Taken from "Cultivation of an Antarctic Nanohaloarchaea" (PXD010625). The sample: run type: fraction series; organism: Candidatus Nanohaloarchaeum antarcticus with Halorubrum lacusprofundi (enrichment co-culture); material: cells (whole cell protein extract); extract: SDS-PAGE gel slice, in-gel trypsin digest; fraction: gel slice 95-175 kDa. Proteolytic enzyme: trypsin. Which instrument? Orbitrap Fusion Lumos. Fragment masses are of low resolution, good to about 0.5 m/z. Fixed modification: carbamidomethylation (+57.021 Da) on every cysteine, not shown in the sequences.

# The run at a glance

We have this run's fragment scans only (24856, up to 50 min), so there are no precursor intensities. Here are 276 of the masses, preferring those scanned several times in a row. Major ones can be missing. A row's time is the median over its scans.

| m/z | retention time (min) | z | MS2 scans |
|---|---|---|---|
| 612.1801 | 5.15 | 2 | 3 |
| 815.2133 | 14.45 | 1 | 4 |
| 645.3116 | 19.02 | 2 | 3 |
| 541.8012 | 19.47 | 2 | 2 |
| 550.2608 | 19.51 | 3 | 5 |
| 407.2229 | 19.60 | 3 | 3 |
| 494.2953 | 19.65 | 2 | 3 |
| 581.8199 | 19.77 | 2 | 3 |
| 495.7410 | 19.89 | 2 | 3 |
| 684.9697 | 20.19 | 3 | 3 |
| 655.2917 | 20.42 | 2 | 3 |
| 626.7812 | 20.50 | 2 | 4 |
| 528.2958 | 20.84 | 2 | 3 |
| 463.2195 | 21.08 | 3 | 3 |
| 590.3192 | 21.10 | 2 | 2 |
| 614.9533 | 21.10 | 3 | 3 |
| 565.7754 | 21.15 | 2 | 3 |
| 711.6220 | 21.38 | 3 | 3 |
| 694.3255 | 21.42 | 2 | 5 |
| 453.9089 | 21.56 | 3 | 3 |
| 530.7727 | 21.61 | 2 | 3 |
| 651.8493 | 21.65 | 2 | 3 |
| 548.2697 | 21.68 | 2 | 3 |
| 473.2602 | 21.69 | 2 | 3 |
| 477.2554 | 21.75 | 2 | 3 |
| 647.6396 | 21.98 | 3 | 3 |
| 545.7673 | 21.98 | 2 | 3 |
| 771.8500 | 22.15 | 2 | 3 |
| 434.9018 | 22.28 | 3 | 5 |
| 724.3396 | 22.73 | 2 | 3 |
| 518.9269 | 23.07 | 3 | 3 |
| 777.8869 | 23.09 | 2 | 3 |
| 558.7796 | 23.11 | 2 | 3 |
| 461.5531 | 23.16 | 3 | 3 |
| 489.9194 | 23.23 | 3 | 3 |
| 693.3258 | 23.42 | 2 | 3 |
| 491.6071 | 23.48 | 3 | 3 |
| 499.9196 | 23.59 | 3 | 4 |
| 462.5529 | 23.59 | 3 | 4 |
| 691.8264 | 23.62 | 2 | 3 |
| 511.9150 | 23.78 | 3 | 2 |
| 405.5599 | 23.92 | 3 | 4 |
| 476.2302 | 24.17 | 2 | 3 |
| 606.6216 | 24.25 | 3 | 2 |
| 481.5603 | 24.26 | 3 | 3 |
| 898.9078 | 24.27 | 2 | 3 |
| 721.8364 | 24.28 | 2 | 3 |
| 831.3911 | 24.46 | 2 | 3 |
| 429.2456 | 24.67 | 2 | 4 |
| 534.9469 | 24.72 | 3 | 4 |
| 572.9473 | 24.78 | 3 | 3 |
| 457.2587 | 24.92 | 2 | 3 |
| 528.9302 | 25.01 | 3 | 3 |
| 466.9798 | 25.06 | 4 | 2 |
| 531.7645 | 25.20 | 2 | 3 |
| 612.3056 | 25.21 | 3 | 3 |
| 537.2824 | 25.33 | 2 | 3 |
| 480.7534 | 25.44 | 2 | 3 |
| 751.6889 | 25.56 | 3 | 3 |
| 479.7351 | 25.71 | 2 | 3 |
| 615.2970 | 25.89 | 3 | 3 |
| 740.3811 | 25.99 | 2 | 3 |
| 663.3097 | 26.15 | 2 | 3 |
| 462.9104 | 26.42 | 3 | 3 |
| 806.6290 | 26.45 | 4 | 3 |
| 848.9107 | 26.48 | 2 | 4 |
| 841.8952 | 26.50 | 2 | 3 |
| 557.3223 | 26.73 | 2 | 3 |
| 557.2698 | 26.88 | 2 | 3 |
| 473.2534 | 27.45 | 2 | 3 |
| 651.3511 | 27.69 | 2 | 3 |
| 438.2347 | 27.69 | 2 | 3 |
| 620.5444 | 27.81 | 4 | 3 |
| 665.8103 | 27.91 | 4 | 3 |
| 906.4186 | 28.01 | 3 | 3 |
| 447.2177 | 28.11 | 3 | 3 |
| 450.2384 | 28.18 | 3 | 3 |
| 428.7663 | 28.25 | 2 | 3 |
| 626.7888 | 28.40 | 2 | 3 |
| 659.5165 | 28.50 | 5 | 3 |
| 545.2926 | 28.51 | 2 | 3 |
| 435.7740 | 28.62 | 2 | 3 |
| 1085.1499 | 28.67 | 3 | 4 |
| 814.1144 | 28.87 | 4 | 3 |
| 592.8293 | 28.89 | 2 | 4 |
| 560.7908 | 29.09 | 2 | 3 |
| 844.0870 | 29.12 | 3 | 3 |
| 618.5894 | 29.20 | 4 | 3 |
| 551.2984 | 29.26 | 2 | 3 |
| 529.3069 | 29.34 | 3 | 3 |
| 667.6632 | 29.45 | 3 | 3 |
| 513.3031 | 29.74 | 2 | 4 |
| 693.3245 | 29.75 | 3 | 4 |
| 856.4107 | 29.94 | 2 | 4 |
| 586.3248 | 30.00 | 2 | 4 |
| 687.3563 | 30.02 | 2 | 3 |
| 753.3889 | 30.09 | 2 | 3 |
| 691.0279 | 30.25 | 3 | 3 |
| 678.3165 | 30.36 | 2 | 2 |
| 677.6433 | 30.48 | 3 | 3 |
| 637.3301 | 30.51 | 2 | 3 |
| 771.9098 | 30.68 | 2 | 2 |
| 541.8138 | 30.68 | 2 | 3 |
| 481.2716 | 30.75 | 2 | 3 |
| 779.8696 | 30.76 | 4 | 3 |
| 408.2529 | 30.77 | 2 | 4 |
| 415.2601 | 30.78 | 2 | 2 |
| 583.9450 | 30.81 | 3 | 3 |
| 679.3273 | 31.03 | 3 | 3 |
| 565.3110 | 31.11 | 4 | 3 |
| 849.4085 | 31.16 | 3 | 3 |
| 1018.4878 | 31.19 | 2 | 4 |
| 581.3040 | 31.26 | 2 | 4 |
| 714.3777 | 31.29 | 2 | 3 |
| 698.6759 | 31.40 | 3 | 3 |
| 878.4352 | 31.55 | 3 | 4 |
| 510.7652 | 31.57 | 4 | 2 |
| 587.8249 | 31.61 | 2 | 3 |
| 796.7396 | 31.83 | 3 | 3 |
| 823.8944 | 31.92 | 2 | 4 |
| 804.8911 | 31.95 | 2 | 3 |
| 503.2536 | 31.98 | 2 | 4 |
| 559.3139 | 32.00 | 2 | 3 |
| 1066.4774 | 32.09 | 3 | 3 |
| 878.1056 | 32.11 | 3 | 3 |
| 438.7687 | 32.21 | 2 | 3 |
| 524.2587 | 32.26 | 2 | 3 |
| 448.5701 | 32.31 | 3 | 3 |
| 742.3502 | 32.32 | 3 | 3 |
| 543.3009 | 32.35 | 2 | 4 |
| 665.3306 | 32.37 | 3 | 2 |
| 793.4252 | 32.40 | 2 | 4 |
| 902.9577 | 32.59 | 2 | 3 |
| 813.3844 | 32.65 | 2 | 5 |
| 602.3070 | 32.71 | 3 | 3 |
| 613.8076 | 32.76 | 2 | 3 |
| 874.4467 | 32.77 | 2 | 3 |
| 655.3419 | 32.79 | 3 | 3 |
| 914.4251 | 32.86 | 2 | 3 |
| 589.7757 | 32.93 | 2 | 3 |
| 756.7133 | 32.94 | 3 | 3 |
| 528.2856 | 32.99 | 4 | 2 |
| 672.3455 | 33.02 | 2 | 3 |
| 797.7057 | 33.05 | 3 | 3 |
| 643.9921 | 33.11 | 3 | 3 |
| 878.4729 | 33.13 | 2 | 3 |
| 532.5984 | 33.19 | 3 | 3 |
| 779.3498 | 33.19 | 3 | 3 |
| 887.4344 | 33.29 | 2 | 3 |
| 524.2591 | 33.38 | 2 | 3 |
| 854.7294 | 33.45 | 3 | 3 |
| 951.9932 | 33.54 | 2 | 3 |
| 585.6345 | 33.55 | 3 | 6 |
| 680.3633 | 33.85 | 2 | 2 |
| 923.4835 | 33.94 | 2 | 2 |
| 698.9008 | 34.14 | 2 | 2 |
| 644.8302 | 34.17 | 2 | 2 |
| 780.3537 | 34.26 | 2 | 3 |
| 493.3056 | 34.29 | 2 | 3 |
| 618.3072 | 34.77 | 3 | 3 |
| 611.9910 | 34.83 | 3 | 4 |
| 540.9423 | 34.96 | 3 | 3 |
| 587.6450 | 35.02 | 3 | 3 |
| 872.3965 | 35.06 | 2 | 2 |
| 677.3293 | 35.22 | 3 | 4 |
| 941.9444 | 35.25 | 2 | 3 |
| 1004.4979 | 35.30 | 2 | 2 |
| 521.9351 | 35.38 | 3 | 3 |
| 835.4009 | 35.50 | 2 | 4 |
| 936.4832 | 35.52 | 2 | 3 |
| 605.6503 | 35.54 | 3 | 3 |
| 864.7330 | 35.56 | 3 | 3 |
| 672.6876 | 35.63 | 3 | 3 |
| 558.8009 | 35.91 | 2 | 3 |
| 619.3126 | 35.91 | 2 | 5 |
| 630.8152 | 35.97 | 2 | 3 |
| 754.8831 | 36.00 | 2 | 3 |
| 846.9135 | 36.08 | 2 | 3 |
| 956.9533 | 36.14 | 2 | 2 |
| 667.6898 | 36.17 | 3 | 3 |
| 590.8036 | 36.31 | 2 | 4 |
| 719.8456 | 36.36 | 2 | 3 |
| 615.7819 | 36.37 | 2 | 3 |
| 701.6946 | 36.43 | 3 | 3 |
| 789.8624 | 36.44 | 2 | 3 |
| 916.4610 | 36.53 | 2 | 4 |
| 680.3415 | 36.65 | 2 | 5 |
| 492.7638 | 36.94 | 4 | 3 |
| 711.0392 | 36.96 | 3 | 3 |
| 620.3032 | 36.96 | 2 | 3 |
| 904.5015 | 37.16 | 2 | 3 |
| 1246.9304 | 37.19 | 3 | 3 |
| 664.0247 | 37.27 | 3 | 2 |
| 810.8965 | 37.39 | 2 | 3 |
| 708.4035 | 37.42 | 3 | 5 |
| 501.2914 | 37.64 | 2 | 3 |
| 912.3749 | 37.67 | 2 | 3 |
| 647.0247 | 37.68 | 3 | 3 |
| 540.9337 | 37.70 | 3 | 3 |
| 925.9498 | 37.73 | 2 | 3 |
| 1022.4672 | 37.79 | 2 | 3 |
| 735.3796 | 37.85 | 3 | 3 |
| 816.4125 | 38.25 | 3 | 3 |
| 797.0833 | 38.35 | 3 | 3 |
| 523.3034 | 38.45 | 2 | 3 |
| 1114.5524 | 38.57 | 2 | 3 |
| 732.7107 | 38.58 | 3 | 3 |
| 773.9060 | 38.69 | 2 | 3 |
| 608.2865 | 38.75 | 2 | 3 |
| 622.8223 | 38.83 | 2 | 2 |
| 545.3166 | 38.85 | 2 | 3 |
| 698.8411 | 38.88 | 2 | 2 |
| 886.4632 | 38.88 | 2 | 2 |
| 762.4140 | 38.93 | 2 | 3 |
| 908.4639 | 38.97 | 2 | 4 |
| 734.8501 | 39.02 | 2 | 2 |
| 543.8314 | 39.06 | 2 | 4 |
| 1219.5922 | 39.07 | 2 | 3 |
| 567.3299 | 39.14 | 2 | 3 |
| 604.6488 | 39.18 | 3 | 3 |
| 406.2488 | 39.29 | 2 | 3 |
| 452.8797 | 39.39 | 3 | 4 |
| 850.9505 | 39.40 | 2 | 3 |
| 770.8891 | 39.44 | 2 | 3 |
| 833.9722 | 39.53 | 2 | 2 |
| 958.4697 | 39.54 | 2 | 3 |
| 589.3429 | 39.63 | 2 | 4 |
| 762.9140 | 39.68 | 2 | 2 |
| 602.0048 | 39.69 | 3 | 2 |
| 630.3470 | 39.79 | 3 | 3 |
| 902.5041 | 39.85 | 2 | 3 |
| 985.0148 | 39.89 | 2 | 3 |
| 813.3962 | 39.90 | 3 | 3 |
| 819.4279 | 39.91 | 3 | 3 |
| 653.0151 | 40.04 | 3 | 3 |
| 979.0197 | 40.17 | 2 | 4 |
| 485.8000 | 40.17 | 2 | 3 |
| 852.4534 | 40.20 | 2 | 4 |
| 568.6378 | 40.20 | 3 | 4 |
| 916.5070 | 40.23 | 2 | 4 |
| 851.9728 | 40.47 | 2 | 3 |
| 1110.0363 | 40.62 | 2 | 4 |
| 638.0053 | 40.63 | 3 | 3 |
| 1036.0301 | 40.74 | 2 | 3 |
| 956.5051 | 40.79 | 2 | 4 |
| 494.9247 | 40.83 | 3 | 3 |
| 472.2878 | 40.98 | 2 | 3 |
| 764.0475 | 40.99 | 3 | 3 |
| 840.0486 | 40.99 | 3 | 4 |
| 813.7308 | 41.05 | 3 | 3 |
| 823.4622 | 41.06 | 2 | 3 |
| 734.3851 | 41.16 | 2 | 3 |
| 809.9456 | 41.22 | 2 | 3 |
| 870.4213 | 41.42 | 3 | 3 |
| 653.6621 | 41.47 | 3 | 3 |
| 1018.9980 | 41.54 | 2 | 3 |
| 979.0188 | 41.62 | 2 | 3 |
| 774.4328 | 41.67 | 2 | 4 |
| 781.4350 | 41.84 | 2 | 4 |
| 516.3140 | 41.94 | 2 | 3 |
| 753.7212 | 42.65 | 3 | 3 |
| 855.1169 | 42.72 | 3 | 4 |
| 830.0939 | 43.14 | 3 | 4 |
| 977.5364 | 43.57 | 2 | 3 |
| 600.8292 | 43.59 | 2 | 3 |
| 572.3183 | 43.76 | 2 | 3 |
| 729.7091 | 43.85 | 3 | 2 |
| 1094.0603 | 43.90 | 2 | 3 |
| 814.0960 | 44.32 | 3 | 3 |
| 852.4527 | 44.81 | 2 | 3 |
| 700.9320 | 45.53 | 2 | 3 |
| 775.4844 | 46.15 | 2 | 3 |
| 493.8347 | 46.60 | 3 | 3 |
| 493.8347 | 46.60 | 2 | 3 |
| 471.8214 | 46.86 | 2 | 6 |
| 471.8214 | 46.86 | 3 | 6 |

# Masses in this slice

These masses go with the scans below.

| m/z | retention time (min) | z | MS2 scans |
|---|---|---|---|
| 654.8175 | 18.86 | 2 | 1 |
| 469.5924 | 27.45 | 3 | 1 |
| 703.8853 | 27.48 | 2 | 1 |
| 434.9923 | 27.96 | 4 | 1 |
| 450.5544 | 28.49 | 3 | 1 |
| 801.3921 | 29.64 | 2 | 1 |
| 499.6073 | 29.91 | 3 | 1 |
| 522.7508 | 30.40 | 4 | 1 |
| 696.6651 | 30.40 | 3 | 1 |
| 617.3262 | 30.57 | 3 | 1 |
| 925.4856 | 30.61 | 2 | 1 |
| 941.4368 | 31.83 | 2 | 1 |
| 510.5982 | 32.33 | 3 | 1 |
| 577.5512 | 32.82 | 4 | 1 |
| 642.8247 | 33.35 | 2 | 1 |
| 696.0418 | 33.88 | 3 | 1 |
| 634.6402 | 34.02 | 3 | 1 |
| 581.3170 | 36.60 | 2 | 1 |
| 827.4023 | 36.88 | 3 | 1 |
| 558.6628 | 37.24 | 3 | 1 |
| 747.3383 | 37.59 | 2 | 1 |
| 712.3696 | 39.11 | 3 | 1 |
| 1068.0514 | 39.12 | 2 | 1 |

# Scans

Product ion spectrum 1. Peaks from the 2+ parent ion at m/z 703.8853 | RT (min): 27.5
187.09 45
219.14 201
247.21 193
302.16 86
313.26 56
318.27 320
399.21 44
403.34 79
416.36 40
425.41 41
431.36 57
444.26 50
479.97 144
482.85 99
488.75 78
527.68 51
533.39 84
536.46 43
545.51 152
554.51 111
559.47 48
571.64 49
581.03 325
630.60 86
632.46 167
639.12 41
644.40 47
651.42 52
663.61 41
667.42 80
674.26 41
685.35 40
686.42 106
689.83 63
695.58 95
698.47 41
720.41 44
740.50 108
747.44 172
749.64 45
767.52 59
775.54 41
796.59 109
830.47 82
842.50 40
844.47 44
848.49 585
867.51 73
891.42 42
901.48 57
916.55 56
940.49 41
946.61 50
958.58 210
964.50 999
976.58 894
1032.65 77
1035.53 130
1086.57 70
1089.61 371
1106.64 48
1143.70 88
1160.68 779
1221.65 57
Interpreted peaks: 533.39 y4 | 632.46 y5 +V | 747.44 y6 +D | 848.49 y7 +T | 976.58 y8 +Q | 1089.61 y9 +I | 545.51 y9(2+) | 1160.68 y10 +A | 581.03 y10(2+) | 630.60 y11(2+) +V | 247.21 b2 +FV | 318.27 b3 +A | 431.36 b4 +I | 559.47 b5 +Q | 775.54 b7 +TD | 830.47 y7-H2O | 479.97 y8-H2O(2+) | 1143.70 y10-NH3 | 1086.57 b10-H2O | 219.14 a2 | 403.34 a4 | 958.58 b9-NH3 or y8-H2O
Possible identities:
1. FVAIQTDVTERK (confident)

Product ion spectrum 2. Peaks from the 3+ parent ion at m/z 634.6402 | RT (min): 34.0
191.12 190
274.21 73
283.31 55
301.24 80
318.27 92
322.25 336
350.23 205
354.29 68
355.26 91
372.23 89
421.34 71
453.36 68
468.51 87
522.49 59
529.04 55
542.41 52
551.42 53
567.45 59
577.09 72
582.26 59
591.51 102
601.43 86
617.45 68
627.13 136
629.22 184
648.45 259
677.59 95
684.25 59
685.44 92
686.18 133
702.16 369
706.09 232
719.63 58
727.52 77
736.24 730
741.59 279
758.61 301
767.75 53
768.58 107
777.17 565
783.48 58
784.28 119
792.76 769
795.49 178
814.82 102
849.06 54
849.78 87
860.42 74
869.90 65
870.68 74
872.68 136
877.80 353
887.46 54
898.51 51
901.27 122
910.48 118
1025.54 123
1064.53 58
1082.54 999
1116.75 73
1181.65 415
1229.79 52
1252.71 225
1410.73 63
Interpreted peaks: 551.42 y4 | 648.45 y5 +P | 795.49 y6 +F | 910.48 y7 +D | 1025.54 y8 +D | 1082.54 y9 +G | 1181.65 y10 +V | 591.51 y10(2+) | 1252.71 y11 +A | 627.13 y11(2+) | 677.59 y12(2+) +T | 1410.73 y13 +G | 706.09 y13(2+) | 741.59 y14(2+) +A | 777.17 y15(2+) +A | 350.23 b2 +YW | 421.34 b3 +A | 1064.53 y9-H2O | 322.25 a2
Possible identities:
1. YWAAGTAVGDDFPFKEK (confident)

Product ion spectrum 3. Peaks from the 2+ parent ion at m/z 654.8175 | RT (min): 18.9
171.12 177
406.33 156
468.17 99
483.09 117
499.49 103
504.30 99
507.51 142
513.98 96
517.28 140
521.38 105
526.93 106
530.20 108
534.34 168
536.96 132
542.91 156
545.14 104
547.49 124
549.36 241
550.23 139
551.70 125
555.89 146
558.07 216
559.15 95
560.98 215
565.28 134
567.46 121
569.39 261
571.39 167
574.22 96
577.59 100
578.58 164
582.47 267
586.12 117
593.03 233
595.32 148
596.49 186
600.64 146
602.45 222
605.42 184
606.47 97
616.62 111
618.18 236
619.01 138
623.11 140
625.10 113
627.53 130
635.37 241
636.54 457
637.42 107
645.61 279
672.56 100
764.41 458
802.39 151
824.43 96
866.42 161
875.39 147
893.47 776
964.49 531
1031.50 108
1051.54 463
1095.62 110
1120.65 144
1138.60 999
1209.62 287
Interpreted peaks: 406.33 y4 | 534.34 y5 +Q | 635.37 y6 +T | 764.41 y7 +E | 893.47 y8 +E | 964.49 y9 +A | 1051.54 y10 +S | 1138.60 y11 +S | 1209.62 y12 +A | 605.42 y12(2+) | 171.12 b2 +VA
Possible identities:
1. VASSAEETQSTAK (confident)

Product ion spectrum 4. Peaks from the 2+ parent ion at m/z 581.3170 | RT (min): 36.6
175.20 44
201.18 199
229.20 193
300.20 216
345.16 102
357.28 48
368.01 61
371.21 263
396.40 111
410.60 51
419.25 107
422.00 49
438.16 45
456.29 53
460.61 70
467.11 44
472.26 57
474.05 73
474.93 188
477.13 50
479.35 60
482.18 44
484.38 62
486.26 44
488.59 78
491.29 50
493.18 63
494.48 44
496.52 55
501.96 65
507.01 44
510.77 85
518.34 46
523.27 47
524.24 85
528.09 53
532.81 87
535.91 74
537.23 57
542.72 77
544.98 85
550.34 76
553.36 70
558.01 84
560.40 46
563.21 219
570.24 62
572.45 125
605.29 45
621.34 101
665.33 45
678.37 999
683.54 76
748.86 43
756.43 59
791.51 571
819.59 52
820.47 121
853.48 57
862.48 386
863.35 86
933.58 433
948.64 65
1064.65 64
Interpreted peaks: 175.20 y1 +R | 345.16 y3 +AV | 621.34 y5 +FE | 678.37 y6 +G | 791.51 y7 +L | 396.40 y7(2+) | 862.48 y8 +A | 933.58 y9 +A | 229.20 b2 +DL | 300.20 b3 +A | 371.21 b4 +A | 484.38 b5 +L | 523.27 b6-H2O | 201.18 a2 | 524.24 y10(2+) or b6-NH3 | 572.45 precursor-H2O(2+) | 863.35 y8 13C
Possible identities:
1. DLAALGFEAVR (confident)

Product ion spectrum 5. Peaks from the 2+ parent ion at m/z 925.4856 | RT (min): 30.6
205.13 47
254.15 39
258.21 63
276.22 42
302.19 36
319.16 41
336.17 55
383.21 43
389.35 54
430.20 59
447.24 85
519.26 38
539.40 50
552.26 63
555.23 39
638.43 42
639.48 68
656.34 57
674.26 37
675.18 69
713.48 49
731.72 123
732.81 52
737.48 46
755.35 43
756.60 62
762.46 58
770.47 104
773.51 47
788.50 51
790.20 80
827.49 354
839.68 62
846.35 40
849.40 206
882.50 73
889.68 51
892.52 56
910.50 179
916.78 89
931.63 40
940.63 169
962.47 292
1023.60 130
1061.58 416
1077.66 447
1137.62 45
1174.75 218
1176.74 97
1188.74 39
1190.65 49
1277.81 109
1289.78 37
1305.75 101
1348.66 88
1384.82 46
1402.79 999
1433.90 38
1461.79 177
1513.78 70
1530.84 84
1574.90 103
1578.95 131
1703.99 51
Interpreted peaks: 276.22 y2 +EK | 389.35 y3 +I | 713.48 y6 +PNL | 770.47 y7 +G | 827.49 y8 +G | 940.63 y9 +I | 1077.66 y10 +H | 539.40 y10(2+) | 1176.74 y11 +V | 1277.81 y12 +T | 639.48 y12(2+) | 1578.95 y15 +DGE | 790.20 y15(2+) | 839.68 y16(2+) +V | 674.26 b7 | 773.51 b8 +V | 910.50 b9 +H | 1023.60 b10 +I | 1137.62 b12 +GG | 1348.66 b14 +PN | 1461.79 b15 +L | 731.72 b15(2+) | 1574.90 b16 +I | 1703.99 b17 +E | 258.21 y2-H2O | 254.15 b3-H2O | 555.23 b6-H2O | 656.34 b7-H2O | 755.35 b8-H2O | 892.52 b9-H2O | 882.50 a9 | 1433.90 a15 | 916.78 precursor-H2O(2+)
Possible identities:
1. ATVDGETVHIGGPNLIEK (confident)

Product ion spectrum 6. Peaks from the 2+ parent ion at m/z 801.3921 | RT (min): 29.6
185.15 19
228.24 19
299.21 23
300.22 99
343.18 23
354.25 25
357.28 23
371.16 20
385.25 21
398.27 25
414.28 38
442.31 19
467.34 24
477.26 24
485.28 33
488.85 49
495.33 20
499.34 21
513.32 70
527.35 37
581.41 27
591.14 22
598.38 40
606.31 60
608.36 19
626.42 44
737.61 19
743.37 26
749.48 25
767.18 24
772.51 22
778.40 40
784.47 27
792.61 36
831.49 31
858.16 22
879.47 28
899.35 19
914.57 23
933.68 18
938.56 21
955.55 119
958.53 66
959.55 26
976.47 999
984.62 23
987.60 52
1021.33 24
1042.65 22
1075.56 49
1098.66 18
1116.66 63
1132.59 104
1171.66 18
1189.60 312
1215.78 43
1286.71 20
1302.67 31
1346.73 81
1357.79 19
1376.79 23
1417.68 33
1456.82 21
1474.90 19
Interpreted peaks: 477.26 y5 | 606.31 y6 +E | 778.40 y8 +GD | 879.47 y9 +T | 976.47 y10 +P | 488.85 y10(2+) | 1075.56 y11 +V | 1132.59 y12 +G | 1189.60 y13 +G | 1302.67 y14 +I | 1417.68 y15 +D | 185.15 b2 +AL | 300.22 b3 +D | 527.35 b6 +IGG | 626.42 b7 +V | 958.53 y10-H2O | 1171.66 y13-H2O | 608.36 b7-H2O | 385.25 a4 | 442.31 a5 | 499.34 a6 | 598.38 a7 | 792.61 precursor-H2O(2+)
Possible identities:
1. ALDIGGVPTGDESGASR (confident)

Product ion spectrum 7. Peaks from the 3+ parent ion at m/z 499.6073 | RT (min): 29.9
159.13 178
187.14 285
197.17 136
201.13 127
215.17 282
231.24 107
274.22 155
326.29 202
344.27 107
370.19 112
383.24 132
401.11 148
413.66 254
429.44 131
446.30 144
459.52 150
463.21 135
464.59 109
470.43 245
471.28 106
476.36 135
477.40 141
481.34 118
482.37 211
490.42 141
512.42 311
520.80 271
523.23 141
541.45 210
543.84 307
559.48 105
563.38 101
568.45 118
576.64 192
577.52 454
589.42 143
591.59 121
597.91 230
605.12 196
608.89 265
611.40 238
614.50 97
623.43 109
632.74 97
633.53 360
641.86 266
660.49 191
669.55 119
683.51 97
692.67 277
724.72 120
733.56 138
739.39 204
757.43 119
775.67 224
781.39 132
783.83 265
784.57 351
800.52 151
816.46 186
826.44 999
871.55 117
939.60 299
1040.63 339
Interpreted peaks: 383.24 y3 +HAR | 512.42 y4 +E | 611.40 y5 +V | 739.39 y6 +Q | 370.19 y6(2+) | 826.44 y7 +S | 939.60 y8 +I | 470.43 y8(2+) | 1040.63 y9 +T | 520.80 y9(2+) | 577.52 y10(2+) +L | 641.86 y11(2+) +E | 692.67 y12(2+) +T | 215.17 b2 +LT | 344.27 b3 +E | 197.17 b2-H2O
Possible identities:
1. LTELTISQVEHAR (confident)

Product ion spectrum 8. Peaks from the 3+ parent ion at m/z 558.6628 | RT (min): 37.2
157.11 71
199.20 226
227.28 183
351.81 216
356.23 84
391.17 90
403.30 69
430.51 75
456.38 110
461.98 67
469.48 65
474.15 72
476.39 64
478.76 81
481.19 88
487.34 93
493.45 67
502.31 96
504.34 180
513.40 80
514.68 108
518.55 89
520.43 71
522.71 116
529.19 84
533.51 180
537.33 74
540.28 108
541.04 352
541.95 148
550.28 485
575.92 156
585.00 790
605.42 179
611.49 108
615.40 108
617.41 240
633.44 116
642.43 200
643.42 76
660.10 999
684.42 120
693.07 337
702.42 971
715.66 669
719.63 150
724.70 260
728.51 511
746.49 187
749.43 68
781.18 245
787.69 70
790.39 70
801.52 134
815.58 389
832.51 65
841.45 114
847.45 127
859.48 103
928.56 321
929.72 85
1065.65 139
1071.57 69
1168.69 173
Interpreted peaks: 605.42 y5 | 702.42 y6 +P | 351.81 y6(2+) | 815.58 y7 +I | 928.56 y8 +L | 1065.65 y9 +H | 533.51 y9(2+) | 611.49 y11(2+) +GV | 660.10 y12(2+) +P | 724.70 y13(2+) +E | 781.18 y14(2+) +L | 227.28 b2 +LL | 746.49 b7 | 859.48 b8 +L | 430.51 b8(2+) | 157.11 y1-H2O | 684.42 y6-H2O | 715.66 y13-H2O(2+) | 728.51 b7-H2O | 199.20 a2 | 356.23 b3 or y9(3+) | 929.72 y8 13C
Possible identities:
1. LLEPGVHLIPPFVSR (confident)

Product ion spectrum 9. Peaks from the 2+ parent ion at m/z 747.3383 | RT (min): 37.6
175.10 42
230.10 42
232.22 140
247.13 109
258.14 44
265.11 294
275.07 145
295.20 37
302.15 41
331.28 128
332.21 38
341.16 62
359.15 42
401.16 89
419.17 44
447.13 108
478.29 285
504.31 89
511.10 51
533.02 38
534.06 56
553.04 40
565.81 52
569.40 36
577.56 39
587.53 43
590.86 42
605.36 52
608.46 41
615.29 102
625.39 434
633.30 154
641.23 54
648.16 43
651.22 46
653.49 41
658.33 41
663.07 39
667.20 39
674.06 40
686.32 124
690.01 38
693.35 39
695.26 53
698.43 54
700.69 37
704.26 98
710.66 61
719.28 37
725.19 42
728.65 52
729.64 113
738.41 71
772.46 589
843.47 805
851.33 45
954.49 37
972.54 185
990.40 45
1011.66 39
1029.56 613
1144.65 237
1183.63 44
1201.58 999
Interpreted peaks: 175.10 y1 +R | 232.22 y2 +G | 331.28 y3 +V | 478.29 y4 +F | 625.39 y5 +F | 772.46 y6 +F | 843.47 y7 +A | 972.54 y8 +E | 1029.56 y9 +G | 1144.65 y10 +D | 1201.58 y11 +G | 651.22 b6 | 954.49 y8-H2O | 1183.63 y11-H2O | 275.07 b2-H2O | 447.13 b4-H2O | 504.31 b5-H2O | 633.30 b6-H2O | 704.26 b7-H2O | 851.33 b8-H2O | 265.11 a2 | 738.41 precursor-H2O(2+)
Possible identities:
1. EYGDGEAFFFVGR (confident)

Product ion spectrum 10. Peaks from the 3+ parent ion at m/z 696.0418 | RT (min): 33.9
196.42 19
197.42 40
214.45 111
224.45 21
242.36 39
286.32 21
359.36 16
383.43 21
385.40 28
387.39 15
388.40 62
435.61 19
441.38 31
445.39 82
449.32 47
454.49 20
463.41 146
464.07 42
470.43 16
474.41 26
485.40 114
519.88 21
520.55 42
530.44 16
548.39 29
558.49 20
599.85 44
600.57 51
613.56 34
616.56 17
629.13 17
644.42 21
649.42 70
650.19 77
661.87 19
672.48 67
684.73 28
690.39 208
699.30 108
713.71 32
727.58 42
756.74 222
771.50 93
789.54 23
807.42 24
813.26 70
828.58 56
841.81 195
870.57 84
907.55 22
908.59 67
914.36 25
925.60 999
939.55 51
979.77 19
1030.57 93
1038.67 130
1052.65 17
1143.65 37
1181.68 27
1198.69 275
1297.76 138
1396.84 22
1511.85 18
Interpreted peaks: 388.40 y3 +VNR | 485.40 y4 +P | 613.56 y5 +K | 727.58 y6 +N | 828.58 y7 +T | 925.60 y8 +P | 463.41 y8(2+) | 1038.67 y9 +I | 519.88 y9(2+) | 1198.69 y10 +C | 599.85 y10(2+) | 1297.76 y11 +V | 649.42 y11(2+) | 1396.84 y12 +V | 699.30 y12(2+) | 1511.85 y13 +D | 756.74 y13(2+) | 813.26 y14(2+) +L | 841.81 y15(2+) +G | 242.36 b2 +QI | 690.39 b6 | 789.54 b7 +V | 907.55 y8-H2O | 908.59 y8-NH3 | 1181.68 y10-NH3 | 672.48 b6-H2O | 771.50 b7-H2O | 870.57 b8-H2O | 1030.57 b9-H2O | 1143.65 b10-H2O
Possible identities:
1. QIYGLDVVCIPTNKPVNR (confident)

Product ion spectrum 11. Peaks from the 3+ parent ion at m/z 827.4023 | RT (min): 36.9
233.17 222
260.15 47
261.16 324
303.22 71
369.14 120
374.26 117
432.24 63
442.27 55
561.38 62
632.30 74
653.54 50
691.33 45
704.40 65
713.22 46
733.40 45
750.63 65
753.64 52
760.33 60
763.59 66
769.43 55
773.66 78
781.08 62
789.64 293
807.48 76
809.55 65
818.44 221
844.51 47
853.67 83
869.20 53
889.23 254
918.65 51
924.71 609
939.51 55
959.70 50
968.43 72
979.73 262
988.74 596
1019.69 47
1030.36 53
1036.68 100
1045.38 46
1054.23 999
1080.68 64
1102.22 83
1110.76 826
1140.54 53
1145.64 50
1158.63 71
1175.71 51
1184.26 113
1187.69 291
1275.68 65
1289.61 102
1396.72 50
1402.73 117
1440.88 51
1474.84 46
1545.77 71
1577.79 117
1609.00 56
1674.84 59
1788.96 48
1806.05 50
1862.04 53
Interpreted peaks: 303.22 y3 +GVK | 432.24 y4 +E | 561.38 y5 +E | 632.30 y6 +A | 818.44 y7 +W | 1577.79 y13 | 789.64 y13(2+) | 853.67 y14(2+) +Q | 889.23 y15(2+) +A | 924.71 y16(2+) +A | 988.74 y17(2+) +Q | 1054.23 y18(2+) +M | 1110.76 y19(2+) +I | 1184.26 y20(2+) +F | 261.16 b2 +LF | 374.26 b3 +I | 704.40 b6 +MQA | 844.51 y14-H2O(2+) | 979.73 y17-H2O(2+) | 1158.63 b20-H2O(2+) | 233.17 a2
Possible identities:
1. LFIMQAAQPERDFDWAEEGVK (confident)

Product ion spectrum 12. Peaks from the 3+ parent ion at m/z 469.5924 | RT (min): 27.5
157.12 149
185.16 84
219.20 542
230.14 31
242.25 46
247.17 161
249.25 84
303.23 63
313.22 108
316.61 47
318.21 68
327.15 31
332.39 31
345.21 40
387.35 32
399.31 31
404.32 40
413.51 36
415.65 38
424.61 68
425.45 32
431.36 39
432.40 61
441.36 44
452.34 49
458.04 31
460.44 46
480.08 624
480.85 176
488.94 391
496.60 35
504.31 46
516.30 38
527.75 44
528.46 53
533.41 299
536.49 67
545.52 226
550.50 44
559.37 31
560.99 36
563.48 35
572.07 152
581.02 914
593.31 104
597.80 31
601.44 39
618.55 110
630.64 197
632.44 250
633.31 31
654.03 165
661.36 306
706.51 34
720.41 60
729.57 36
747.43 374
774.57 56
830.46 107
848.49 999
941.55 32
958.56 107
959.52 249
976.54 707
Same neutral mass as scan 1, at another charge and at about the same time. Shared peaks include scan 1's y4, y5, y6, y7, y8, y9(2+), y10(2+) and y11(2+).
Interpreted peaks: 303.23 y2 +RK | 432.40 y3 +E | 533.41 y4 +T | 632.44 y5 +V | 747.43 y6 +D | 848.49 y7 +T | 976.54 y8 +Q | 488.94 y8(2+) | 545.52 y9(2+) +I | 581.02 y10(2+) +A | 630.64 y11(2+) +V | 247.17 b2 +FV | 318.21 b3 +A | 431.36 b4 +I | 559.37 b5 +Q | 516.30 y4-NH3 | 830.46 y7-H2O | 959.52 y8-NH3 | 572.07 y10-H2O(2+) | 219.20 a2 | 958.56 y8-H2O or b9-NH3 | 633.31 y5 13C
Possible identities:
1. FVAIQTDVTERK (confident)

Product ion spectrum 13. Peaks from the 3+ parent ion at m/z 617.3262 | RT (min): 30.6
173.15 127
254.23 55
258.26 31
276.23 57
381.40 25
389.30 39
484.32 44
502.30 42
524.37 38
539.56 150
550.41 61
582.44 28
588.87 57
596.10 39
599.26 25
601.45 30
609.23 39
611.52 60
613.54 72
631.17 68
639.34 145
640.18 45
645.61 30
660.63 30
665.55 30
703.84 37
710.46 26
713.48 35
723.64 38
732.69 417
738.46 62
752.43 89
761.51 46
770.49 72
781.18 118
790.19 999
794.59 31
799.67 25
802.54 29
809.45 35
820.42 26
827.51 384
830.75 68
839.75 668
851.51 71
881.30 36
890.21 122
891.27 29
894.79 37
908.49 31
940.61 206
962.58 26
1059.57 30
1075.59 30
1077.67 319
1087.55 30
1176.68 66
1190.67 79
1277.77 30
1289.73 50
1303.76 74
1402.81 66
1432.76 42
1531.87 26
The same neutral mass as scan 5, in a different charge state and at about the same time. Shared peaks include that scan's y9, y10, y10(2+), y11, y12, y12(2+), y15(2+) and y16(2+).
Interpreted peaks: 276.23 y2 +EK | 389.30 y3 +I | 502.30 y4 +L | 713.48 y6 +PN | 770.49 y7 +G | 827.51 y8 +G | 940.61 y9 +I | 1077.67 y10 +H | 539.56 y10(2+) | 1176.68 y11 +V | 588.87 y11(2+) | 1277.77 y12 +T | 639.34 y12(2+) | 703.84 y13(2+) +E | 732.69 y14(2+) +G | 790.19 y15(2+) +D | 839.75 y16(2+) +V | 890.21 y17(2+) +T | 173.15 b2 +AT | 258.26 y2-H2O | 484.32 y4-H2O | 752.43 y7-H2O | 809.45 y8-H2O | 781.18 y15-H2O(2+) | 254.23 b3-H2O
Possible identities:
1. ATVDGETVHIGGPNLIEK (confident)

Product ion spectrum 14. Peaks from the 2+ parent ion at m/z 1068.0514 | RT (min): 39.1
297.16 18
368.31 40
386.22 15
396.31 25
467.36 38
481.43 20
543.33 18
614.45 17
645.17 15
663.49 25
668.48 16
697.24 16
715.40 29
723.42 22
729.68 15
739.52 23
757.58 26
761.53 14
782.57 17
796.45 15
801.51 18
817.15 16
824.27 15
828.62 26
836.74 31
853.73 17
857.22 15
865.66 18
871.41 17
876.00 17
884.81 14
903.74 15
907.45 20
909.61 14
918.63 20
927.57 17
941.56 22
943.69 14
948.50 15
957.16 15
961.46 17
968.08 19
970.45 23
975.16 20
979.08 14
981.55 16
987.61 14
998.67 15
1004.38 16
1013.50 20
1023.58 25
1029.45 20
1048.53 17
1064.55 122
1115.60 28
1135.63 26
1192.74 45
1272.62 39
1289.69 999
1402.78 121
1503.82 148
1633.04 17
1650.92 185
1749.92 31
Interpreted peaks: 723.42 y6 | 1064.55 y9 +PMI | 1135.63 y10 +A | 1192.74 y11 +G | 1289.69 y12 +P | 1402.78 y13 +L | 1503.82 y14 +T | 1650.92 y15 +F | 1749.92 y16 +V | 1272.62 y12-NH3 | 1023.58 y20-H2O(2+) | 368.31 b5-H2O | 467.36 b6-H2O | 715.40 b8-H2O | 828.62 b9-H2O
Possible identities:
1. AAAATVFTLPGAPMIYAGQER (confident)

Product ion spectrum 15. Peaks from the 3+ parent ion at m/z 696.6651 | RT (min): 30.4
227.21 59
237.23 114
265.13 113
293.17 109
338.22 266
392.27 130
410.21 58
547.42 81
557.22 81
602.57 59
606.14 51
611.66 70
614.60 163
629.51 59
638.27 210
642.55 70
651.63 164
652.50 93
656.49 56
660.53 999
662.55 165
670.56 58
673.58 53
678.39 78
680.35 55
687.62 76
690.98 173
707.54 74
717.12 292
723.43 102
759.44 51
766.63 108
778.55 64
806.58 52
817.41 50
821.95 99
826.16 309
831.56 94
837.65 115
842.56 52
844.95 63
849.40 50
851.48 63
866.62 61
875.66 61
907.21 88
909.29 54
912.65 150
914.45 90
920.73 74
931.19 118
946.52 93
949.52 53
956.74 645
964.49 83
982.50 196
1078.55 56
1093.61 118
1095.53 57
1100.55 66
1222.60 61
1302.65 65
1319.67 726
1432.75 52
Interpreted peaks: 338.22 y2 +YR | 227.21 y3(2+) +D | 946.52 y7 | 1093.61 y8 +F | 547.42 y8(2+) | 1222.60 y9 +E | 1319.67 y10 +P | 660.53 y10(2+) | 1432.75 y11 +I | 717.12 y11(2+) | 766.63 y12(2+) +V | 912.65 y14(2+) +YE | 642.55 y15(3+) +T | 265.13 b2 +YT | 557.22 b4 +YE | 656.49 b5 +V | 866.62 b7 +IP | 1302.65 y10-NH3 | 651.63 y10-H2O(2+) | 821.95 y13-H2O(2+) | 410.21 b3-H2O | 638.27 b5-H2O | 237.23 a2 | 690.98 precursor-H2O(3+)
Possible identities:
1. YTYEVIPEFNNHKDYR (confident)

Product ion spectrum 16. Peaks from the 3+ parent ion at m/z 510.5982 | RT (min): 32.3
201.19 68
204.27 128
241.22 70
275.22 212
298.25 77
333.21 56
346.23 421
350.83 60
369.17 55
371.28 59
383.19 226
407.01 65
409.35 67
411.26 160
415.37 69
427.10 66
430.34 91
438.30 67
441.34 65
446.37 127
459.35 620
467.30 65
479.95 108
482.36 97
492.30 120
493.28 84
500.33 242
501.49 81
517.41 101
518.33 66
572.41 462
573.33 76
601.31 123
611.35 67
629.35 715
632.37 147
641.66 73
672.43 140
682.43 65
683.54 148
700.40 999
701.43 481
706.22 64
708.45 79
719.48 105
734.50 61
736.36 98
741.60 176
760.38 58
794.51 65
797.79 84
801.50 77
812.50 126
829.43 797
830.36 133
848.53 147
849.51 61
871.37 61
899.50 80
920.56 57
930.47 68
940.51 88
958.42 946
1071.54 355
Interpreted peaks: 204.27 y2 +GK | 275.22 y3 +A | 346.23 y4 +A | 459.35 y5 +L | 572.41 y6 +L | 371.28 b3 +DRV | 500.33 b4 +E | 629.35 b5 +E | 700.40 b6 +A | 350.83 b6(2+) | 829.43 b7 +E | 415.37 b7(2+) | 958.42 b8 +E | 479.95 b8(2+) | 1071.54 b9 +L | 441.34 y5-H2O | 812.50 y8-H2O | 482.36 b4-H2O | 611.35 b5-H2O | 682.43 b6-H2O | 601.31 a5 | 672.43 a6 | 501.49 b4 13C | 573.33 y6 13C | 830.36 b7 13C
Possible identities:
1. DRVEEAEELLAAGK (confident)

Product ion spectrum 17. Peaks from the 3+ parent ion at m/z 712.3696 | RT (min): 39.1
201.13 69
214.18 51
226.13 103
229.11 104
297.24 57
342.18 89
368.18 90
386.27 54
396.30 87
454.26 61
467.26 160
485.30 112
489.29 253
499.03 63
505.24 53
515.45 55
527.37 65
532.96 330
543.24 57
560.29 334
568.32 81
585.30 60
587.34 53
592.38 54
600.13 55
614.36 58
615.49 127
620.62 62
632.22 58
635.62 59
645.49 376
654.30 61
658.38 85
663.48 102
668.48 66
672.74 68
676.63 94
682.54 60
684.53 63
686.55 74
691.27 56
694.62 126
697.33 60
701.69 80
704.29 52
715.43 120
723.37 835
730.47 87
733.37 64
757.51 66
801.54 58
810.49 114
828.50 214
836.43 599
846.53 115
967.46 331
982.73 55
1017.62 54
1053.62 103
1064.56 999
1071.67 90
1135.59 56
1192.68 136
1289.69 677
Same neutral mass as scan 14, at another charge and at about the same time. The peaks in common include scan 14's y6, y9, y10, y11 and y12.
Interpreted peaks: 489.29 y4 | 560.29 y5 +A | 723.37 y6 +Y | 836.43 y7 +I | 967.46 y8 +M | 1064.56 y9 +P | 532.96 y9(2+) | 1135.59 y10 +A | 568.32 y10(2+) | 1192.68 y11 +G | 1289.69 y12 +P | 645.49 y12(2+) | 214.18 b3 +AAA | 386.27 b5 +AT | 485.30 b6 +V | 632.22 b7 +F | 733.37 b8 +T | 846.53 b9 +L | 1071.67 b12 +PGA | 543.24 y5-NH3 | 368.18 b5-H2O | 467.26 b6-H2O | 614.36 b7-H2O | 715.43 b8-H2O | 828.50 b9-H2O | 1053.62 b12-H2O | 527.37 b12-H2O(2+)
Possible identities:
1. AAAATVFTLPGAPMIYAGQER (confident)

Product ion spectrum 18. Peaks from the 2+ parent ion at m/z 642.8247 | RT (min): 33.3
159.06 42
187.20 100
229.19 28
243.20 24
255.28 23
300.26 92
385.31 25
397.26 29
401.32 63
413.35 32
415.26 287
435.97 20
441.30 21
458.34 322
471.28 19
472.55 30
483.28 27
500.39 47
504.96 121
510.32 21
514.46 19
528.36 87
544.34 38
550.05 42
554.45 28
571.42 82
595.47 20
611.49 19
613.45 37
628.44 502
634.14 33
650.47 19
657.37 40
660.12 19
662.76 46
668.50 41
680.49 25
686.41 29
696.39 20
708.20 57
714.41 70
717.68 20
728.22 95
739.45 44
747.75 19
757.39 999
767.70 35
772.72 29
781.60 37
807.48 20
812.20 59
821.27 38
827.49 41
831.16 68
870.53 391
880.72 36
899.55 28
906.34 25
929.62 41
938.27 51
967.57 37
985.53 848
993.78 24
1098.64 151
Interpreted peaks: 401.32 y3 +PER | 458.34 y4 +G | 571.42 y5 +L | 628.44 y6 +G | 757.39 y7 +E | 870.53 y8 +I | 985.53 y9 +D | 1098.64 y10 +L | 550.05 y10(2+) | 187.20 b2 +DA | 300.26 b3 +L | 415.26 b4 +D | 528.36 b5 +I | 657.37 b6 +E | 714.41 b7 +G | 827.49 b8 +L | 441.30 y4-NH3 | 554.45 y5-NH3 | 739.45 y7-H2O | 967.57 y9-H2O | 397.26 b4-H2O | 510.32 b5-H2O | 696.39 b7-H2O | 159.06 a2 | 500.39 a5 | 686.41 a7
Possible identities:
1. DALDIEGLGPER (confident)

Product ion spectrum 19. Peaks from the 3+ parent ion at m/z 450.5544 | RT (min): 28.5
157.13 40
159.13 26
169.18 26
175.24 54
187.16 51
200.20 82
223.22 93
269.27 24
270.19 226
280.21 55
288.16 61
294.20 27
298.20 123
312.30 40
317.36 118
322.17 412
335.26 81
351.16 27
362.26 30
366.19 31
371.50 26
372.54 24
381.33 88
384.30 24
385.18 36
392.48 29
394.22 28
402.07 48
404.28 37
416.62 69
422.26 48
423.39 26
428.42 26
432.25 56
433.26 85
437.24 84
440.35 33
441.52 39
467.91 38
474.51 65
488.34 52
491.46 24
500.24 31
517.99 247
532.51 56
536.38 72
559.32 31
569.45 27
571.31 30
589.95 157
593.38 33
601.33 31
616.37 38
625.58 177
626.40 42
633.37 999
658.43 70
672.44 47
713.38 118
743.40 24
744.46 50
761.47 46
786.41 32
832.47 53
Interpreted peaks: 175.24 y1 +R | 322.17 y2 +F | 437.24 y3 +D | 536.38 y4 +V | 633.37 y5 +P | 317.36 y5(2+) | 761.47 y6 +K | 381.33 y6(2+) | 832.47 y7 +A | 517.99 y9(2+) +SD | 157.13 y1-H2O | 298.20 b2-H2O | 385.18 b3-H2O | 500.24 b4-H2O | 288.16 a2 | 159.13 imm(W)
Possible identities:
1. EWSDAKPVDFR (confident)

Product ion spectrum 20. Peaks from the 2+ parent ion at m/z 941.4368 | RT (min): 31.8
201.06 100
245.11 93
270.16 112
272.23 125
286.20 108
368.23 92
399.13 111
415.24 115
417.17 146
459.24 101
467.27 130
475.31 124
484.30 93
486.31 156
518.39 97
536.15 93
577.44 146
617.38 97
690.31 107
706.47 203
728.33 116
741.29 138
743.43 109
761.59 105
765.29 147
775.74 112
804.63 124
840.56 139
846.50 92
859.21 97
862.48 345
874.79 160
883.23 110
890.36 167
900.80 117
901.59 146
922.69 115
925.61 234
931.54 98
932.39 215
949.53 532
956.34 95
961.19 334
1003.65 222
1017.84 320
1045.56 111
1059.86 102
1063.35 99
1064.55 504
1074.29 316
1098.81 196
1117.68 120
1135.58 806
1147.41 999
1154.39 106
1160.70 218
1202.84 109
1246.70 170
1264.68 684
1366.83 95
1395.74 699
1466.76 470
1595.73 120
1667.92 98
Interpreted peaks: 577.44 y5 | 706.47 y6 +E | 862.48 y8 +GV | 949.53 y9 +S | 475.31 y9(2+) | 1064.55 y10 +D | 1135.58 y11 +A | 1264.68 y12 +E | 1395.74 y13 +M | 1466.76 y14 +A | 1595.73 y15 +E | 286.20 b3 +DVA | 415.24 b4 +E | 486.31 b5 +A | 617.38 b6 +M | 459.24 y4-NH3 | 931.54 y9-H2O | 1246.70 y12-H2O | 728.33 b7-H2O
Possible identities:
1. DVAEAMEADSGVETTSLR at M+1 (confident)

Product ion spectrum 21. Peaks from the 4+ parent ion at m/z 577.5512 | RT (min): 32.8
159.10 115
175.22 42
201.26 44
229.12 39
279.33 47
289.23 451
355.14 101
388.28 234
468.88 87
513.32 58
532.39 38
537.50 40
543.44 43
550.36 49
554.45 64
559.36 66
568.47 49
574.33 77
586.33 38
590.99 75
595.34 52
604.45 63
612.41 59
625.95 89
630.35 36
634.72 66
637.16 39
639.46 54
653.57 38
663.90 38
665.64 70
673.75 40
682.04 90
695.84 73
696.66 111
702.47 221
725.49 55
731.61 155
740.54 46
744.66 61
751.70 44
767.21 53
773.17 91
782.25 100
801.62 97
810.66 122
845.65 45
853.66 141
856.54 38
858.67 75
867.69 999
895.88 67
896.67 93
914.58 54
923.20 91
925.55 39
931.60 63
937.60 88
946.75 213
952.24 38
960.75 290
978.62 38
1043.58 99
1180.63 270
Interpreted peaks: 175.22 y1 +R | 289.23 y3 +GG | 388.28 y4 +V | 574.33 y5 +W | 896.67 y16(2+) | 702.47 y19(3+) +VLT | 914.58 b8 | 1043.58 b9 +E | 1180.63 b10 +H | 590.99 b10(2+) | 639.46 b11(2+) +P | 695.84 b12(2+) +I | 731.61 b13(2+) +A | 782.25 b14(2+) +T | 810.66 b15(2+) +G | 867.69 b16(2+) +N | 960.75 b17(2+) +W | 773.17 b14-H2O(2+) | 801.62 b15-H2O(2+) or b7 | 159.10 imm(W)
Possible identities:
1. SDVLTERLEHPIATGNWVGGR (confident)

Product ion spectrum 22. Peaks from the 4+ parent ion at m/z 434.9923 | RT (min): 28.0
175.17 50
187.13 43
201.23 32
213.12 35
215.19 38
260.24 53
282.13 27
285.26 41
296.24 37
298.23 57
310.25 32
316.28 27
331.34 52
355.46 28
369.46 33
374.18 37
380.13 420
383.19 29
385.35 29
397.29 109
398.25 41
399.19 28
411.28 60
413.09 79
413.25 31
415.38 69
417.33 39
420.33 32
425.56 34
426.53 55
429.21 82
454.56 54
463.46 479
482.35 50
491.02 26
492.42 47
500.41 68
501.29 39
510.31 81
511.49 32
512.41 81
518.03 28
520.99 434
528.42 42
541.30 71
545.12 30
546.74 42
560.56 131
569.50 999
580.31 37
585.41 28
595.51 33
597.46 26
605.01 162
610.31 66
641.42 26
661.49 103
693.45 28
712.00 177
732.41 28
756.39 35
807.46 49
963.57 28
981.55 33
Interpreted peaks: 175.17 y1 +R | 331.34 y2 +R | 597.46 y4 +HE | 463.46 y7(2+) +SQL | 520.99 y8(2+) +D | 569.50 y9(2+) +P | 380.13 y9(3+) | 605.01 y10(2+) +A | 661.49 y11(2+) +L | 712.00 y12(2+) +T | 201.23 b2 +VT | 415.38 b4 +LT | 528.42 b5 +L | 560.56 y9-H2O(2+) | 510.31 b5-H2O | 397.29 b4-H2O or b8-H2O(2+) | 511.49 b5-H2O 13C
Possible identities:
1. VTLTLAPDSQLHERR at M+1 (confident)

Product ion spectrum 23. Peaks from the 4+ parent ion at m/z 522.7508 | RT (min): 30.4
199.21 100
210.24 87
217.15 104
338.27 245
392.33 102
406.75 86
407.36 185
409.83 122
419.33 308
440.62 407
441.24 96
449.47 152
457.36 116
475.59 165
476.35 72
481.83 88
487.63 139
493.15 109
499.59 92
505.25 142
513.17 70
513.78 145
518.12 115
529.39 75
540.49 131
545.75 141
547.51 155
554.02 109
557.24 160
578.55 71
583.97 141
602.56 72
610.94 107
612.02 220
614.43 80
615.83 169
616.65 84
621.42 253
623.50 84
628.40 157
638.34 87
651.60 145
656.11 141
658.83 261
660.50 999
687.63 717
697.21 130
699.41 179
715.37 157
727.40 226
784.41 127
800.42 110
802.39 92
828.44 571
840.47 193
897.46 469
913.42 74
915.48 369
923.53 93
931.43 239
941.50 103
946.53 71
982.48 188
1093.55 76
The same neutral mass as scan 15, at another charge and at about the same time. The peaks in common include that scan's b4, b5, y2, y7, y8, y8(2+) and y10(2+).
Interpreted peaks: 338.27 y2 +YR | 946.53 y7 | 1093.55 y8 +F | 547.51 y8(2+) | 612.02 y9(2+) +E | 660.50 y10(2+) +P | 440.62 y10(3+) | 557.24 b4 | 656.11 b5 +V | 638.34 b5-H2O
Possible identities:
1. YTYEVIPEFNNHKDYR (confident)

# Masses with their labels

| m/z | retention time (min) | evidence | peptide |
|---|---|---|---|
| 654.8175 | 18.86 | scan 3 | VASSAEETQSTAK |
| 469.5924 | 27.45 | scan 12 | FVAIQTDVTERK |
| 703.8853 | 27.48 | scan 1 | FVAIQTDVTERK |
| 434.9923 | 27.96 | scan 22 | VTLTLAPDSQLHERR at M+1 |
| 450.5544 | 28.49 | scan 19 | EWSDAKPVDFR |
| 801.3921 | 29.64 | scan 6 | ALDIGGVPTGDESGASR |
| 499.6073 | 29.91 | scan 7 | LTELTISQVEHAR |
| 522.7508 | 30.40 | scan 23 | YTYEVIPEFNNHKDYR |
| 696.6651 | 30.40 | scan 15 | YTYEVIPEFNNHKDYR |
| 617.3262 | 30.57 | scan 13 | ATVDGETVHIGGPNLIEK |
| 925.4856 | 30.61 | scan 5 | ATVDGETVHIGGPNLIEK |
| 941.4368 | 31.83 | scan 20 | DVAEAMEADSGVETTSLR at M+1 |
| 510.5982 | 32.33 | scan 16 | DRVEEAEELLAAGK |
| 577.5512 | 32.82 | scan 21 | SDVLTERLEHPIATGNWVGGR |
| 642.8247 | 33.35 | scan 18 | DALDIEGLGPER |
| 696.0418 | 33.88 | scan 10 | QIYGLDVVCIPTNKPVNR |
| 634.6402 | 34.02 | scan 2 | YWAAGTAVGDDFPFKEK |
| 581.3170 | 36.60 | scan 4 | DLAALGFEAVR |
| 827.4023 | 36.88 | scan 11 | LFIMQAAQPERDFDWAEEGVK |
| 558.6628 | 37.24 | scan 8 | LLEPGVHLIPPFVSR |
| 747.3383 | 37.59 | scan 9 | EYGDGEAFFFVGR |
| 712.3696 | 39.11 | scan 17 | AAAATVFTLPGAPMIYAGQER |
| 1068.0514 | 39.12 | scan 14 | AAAATVFTLPGAPMIYAGQER |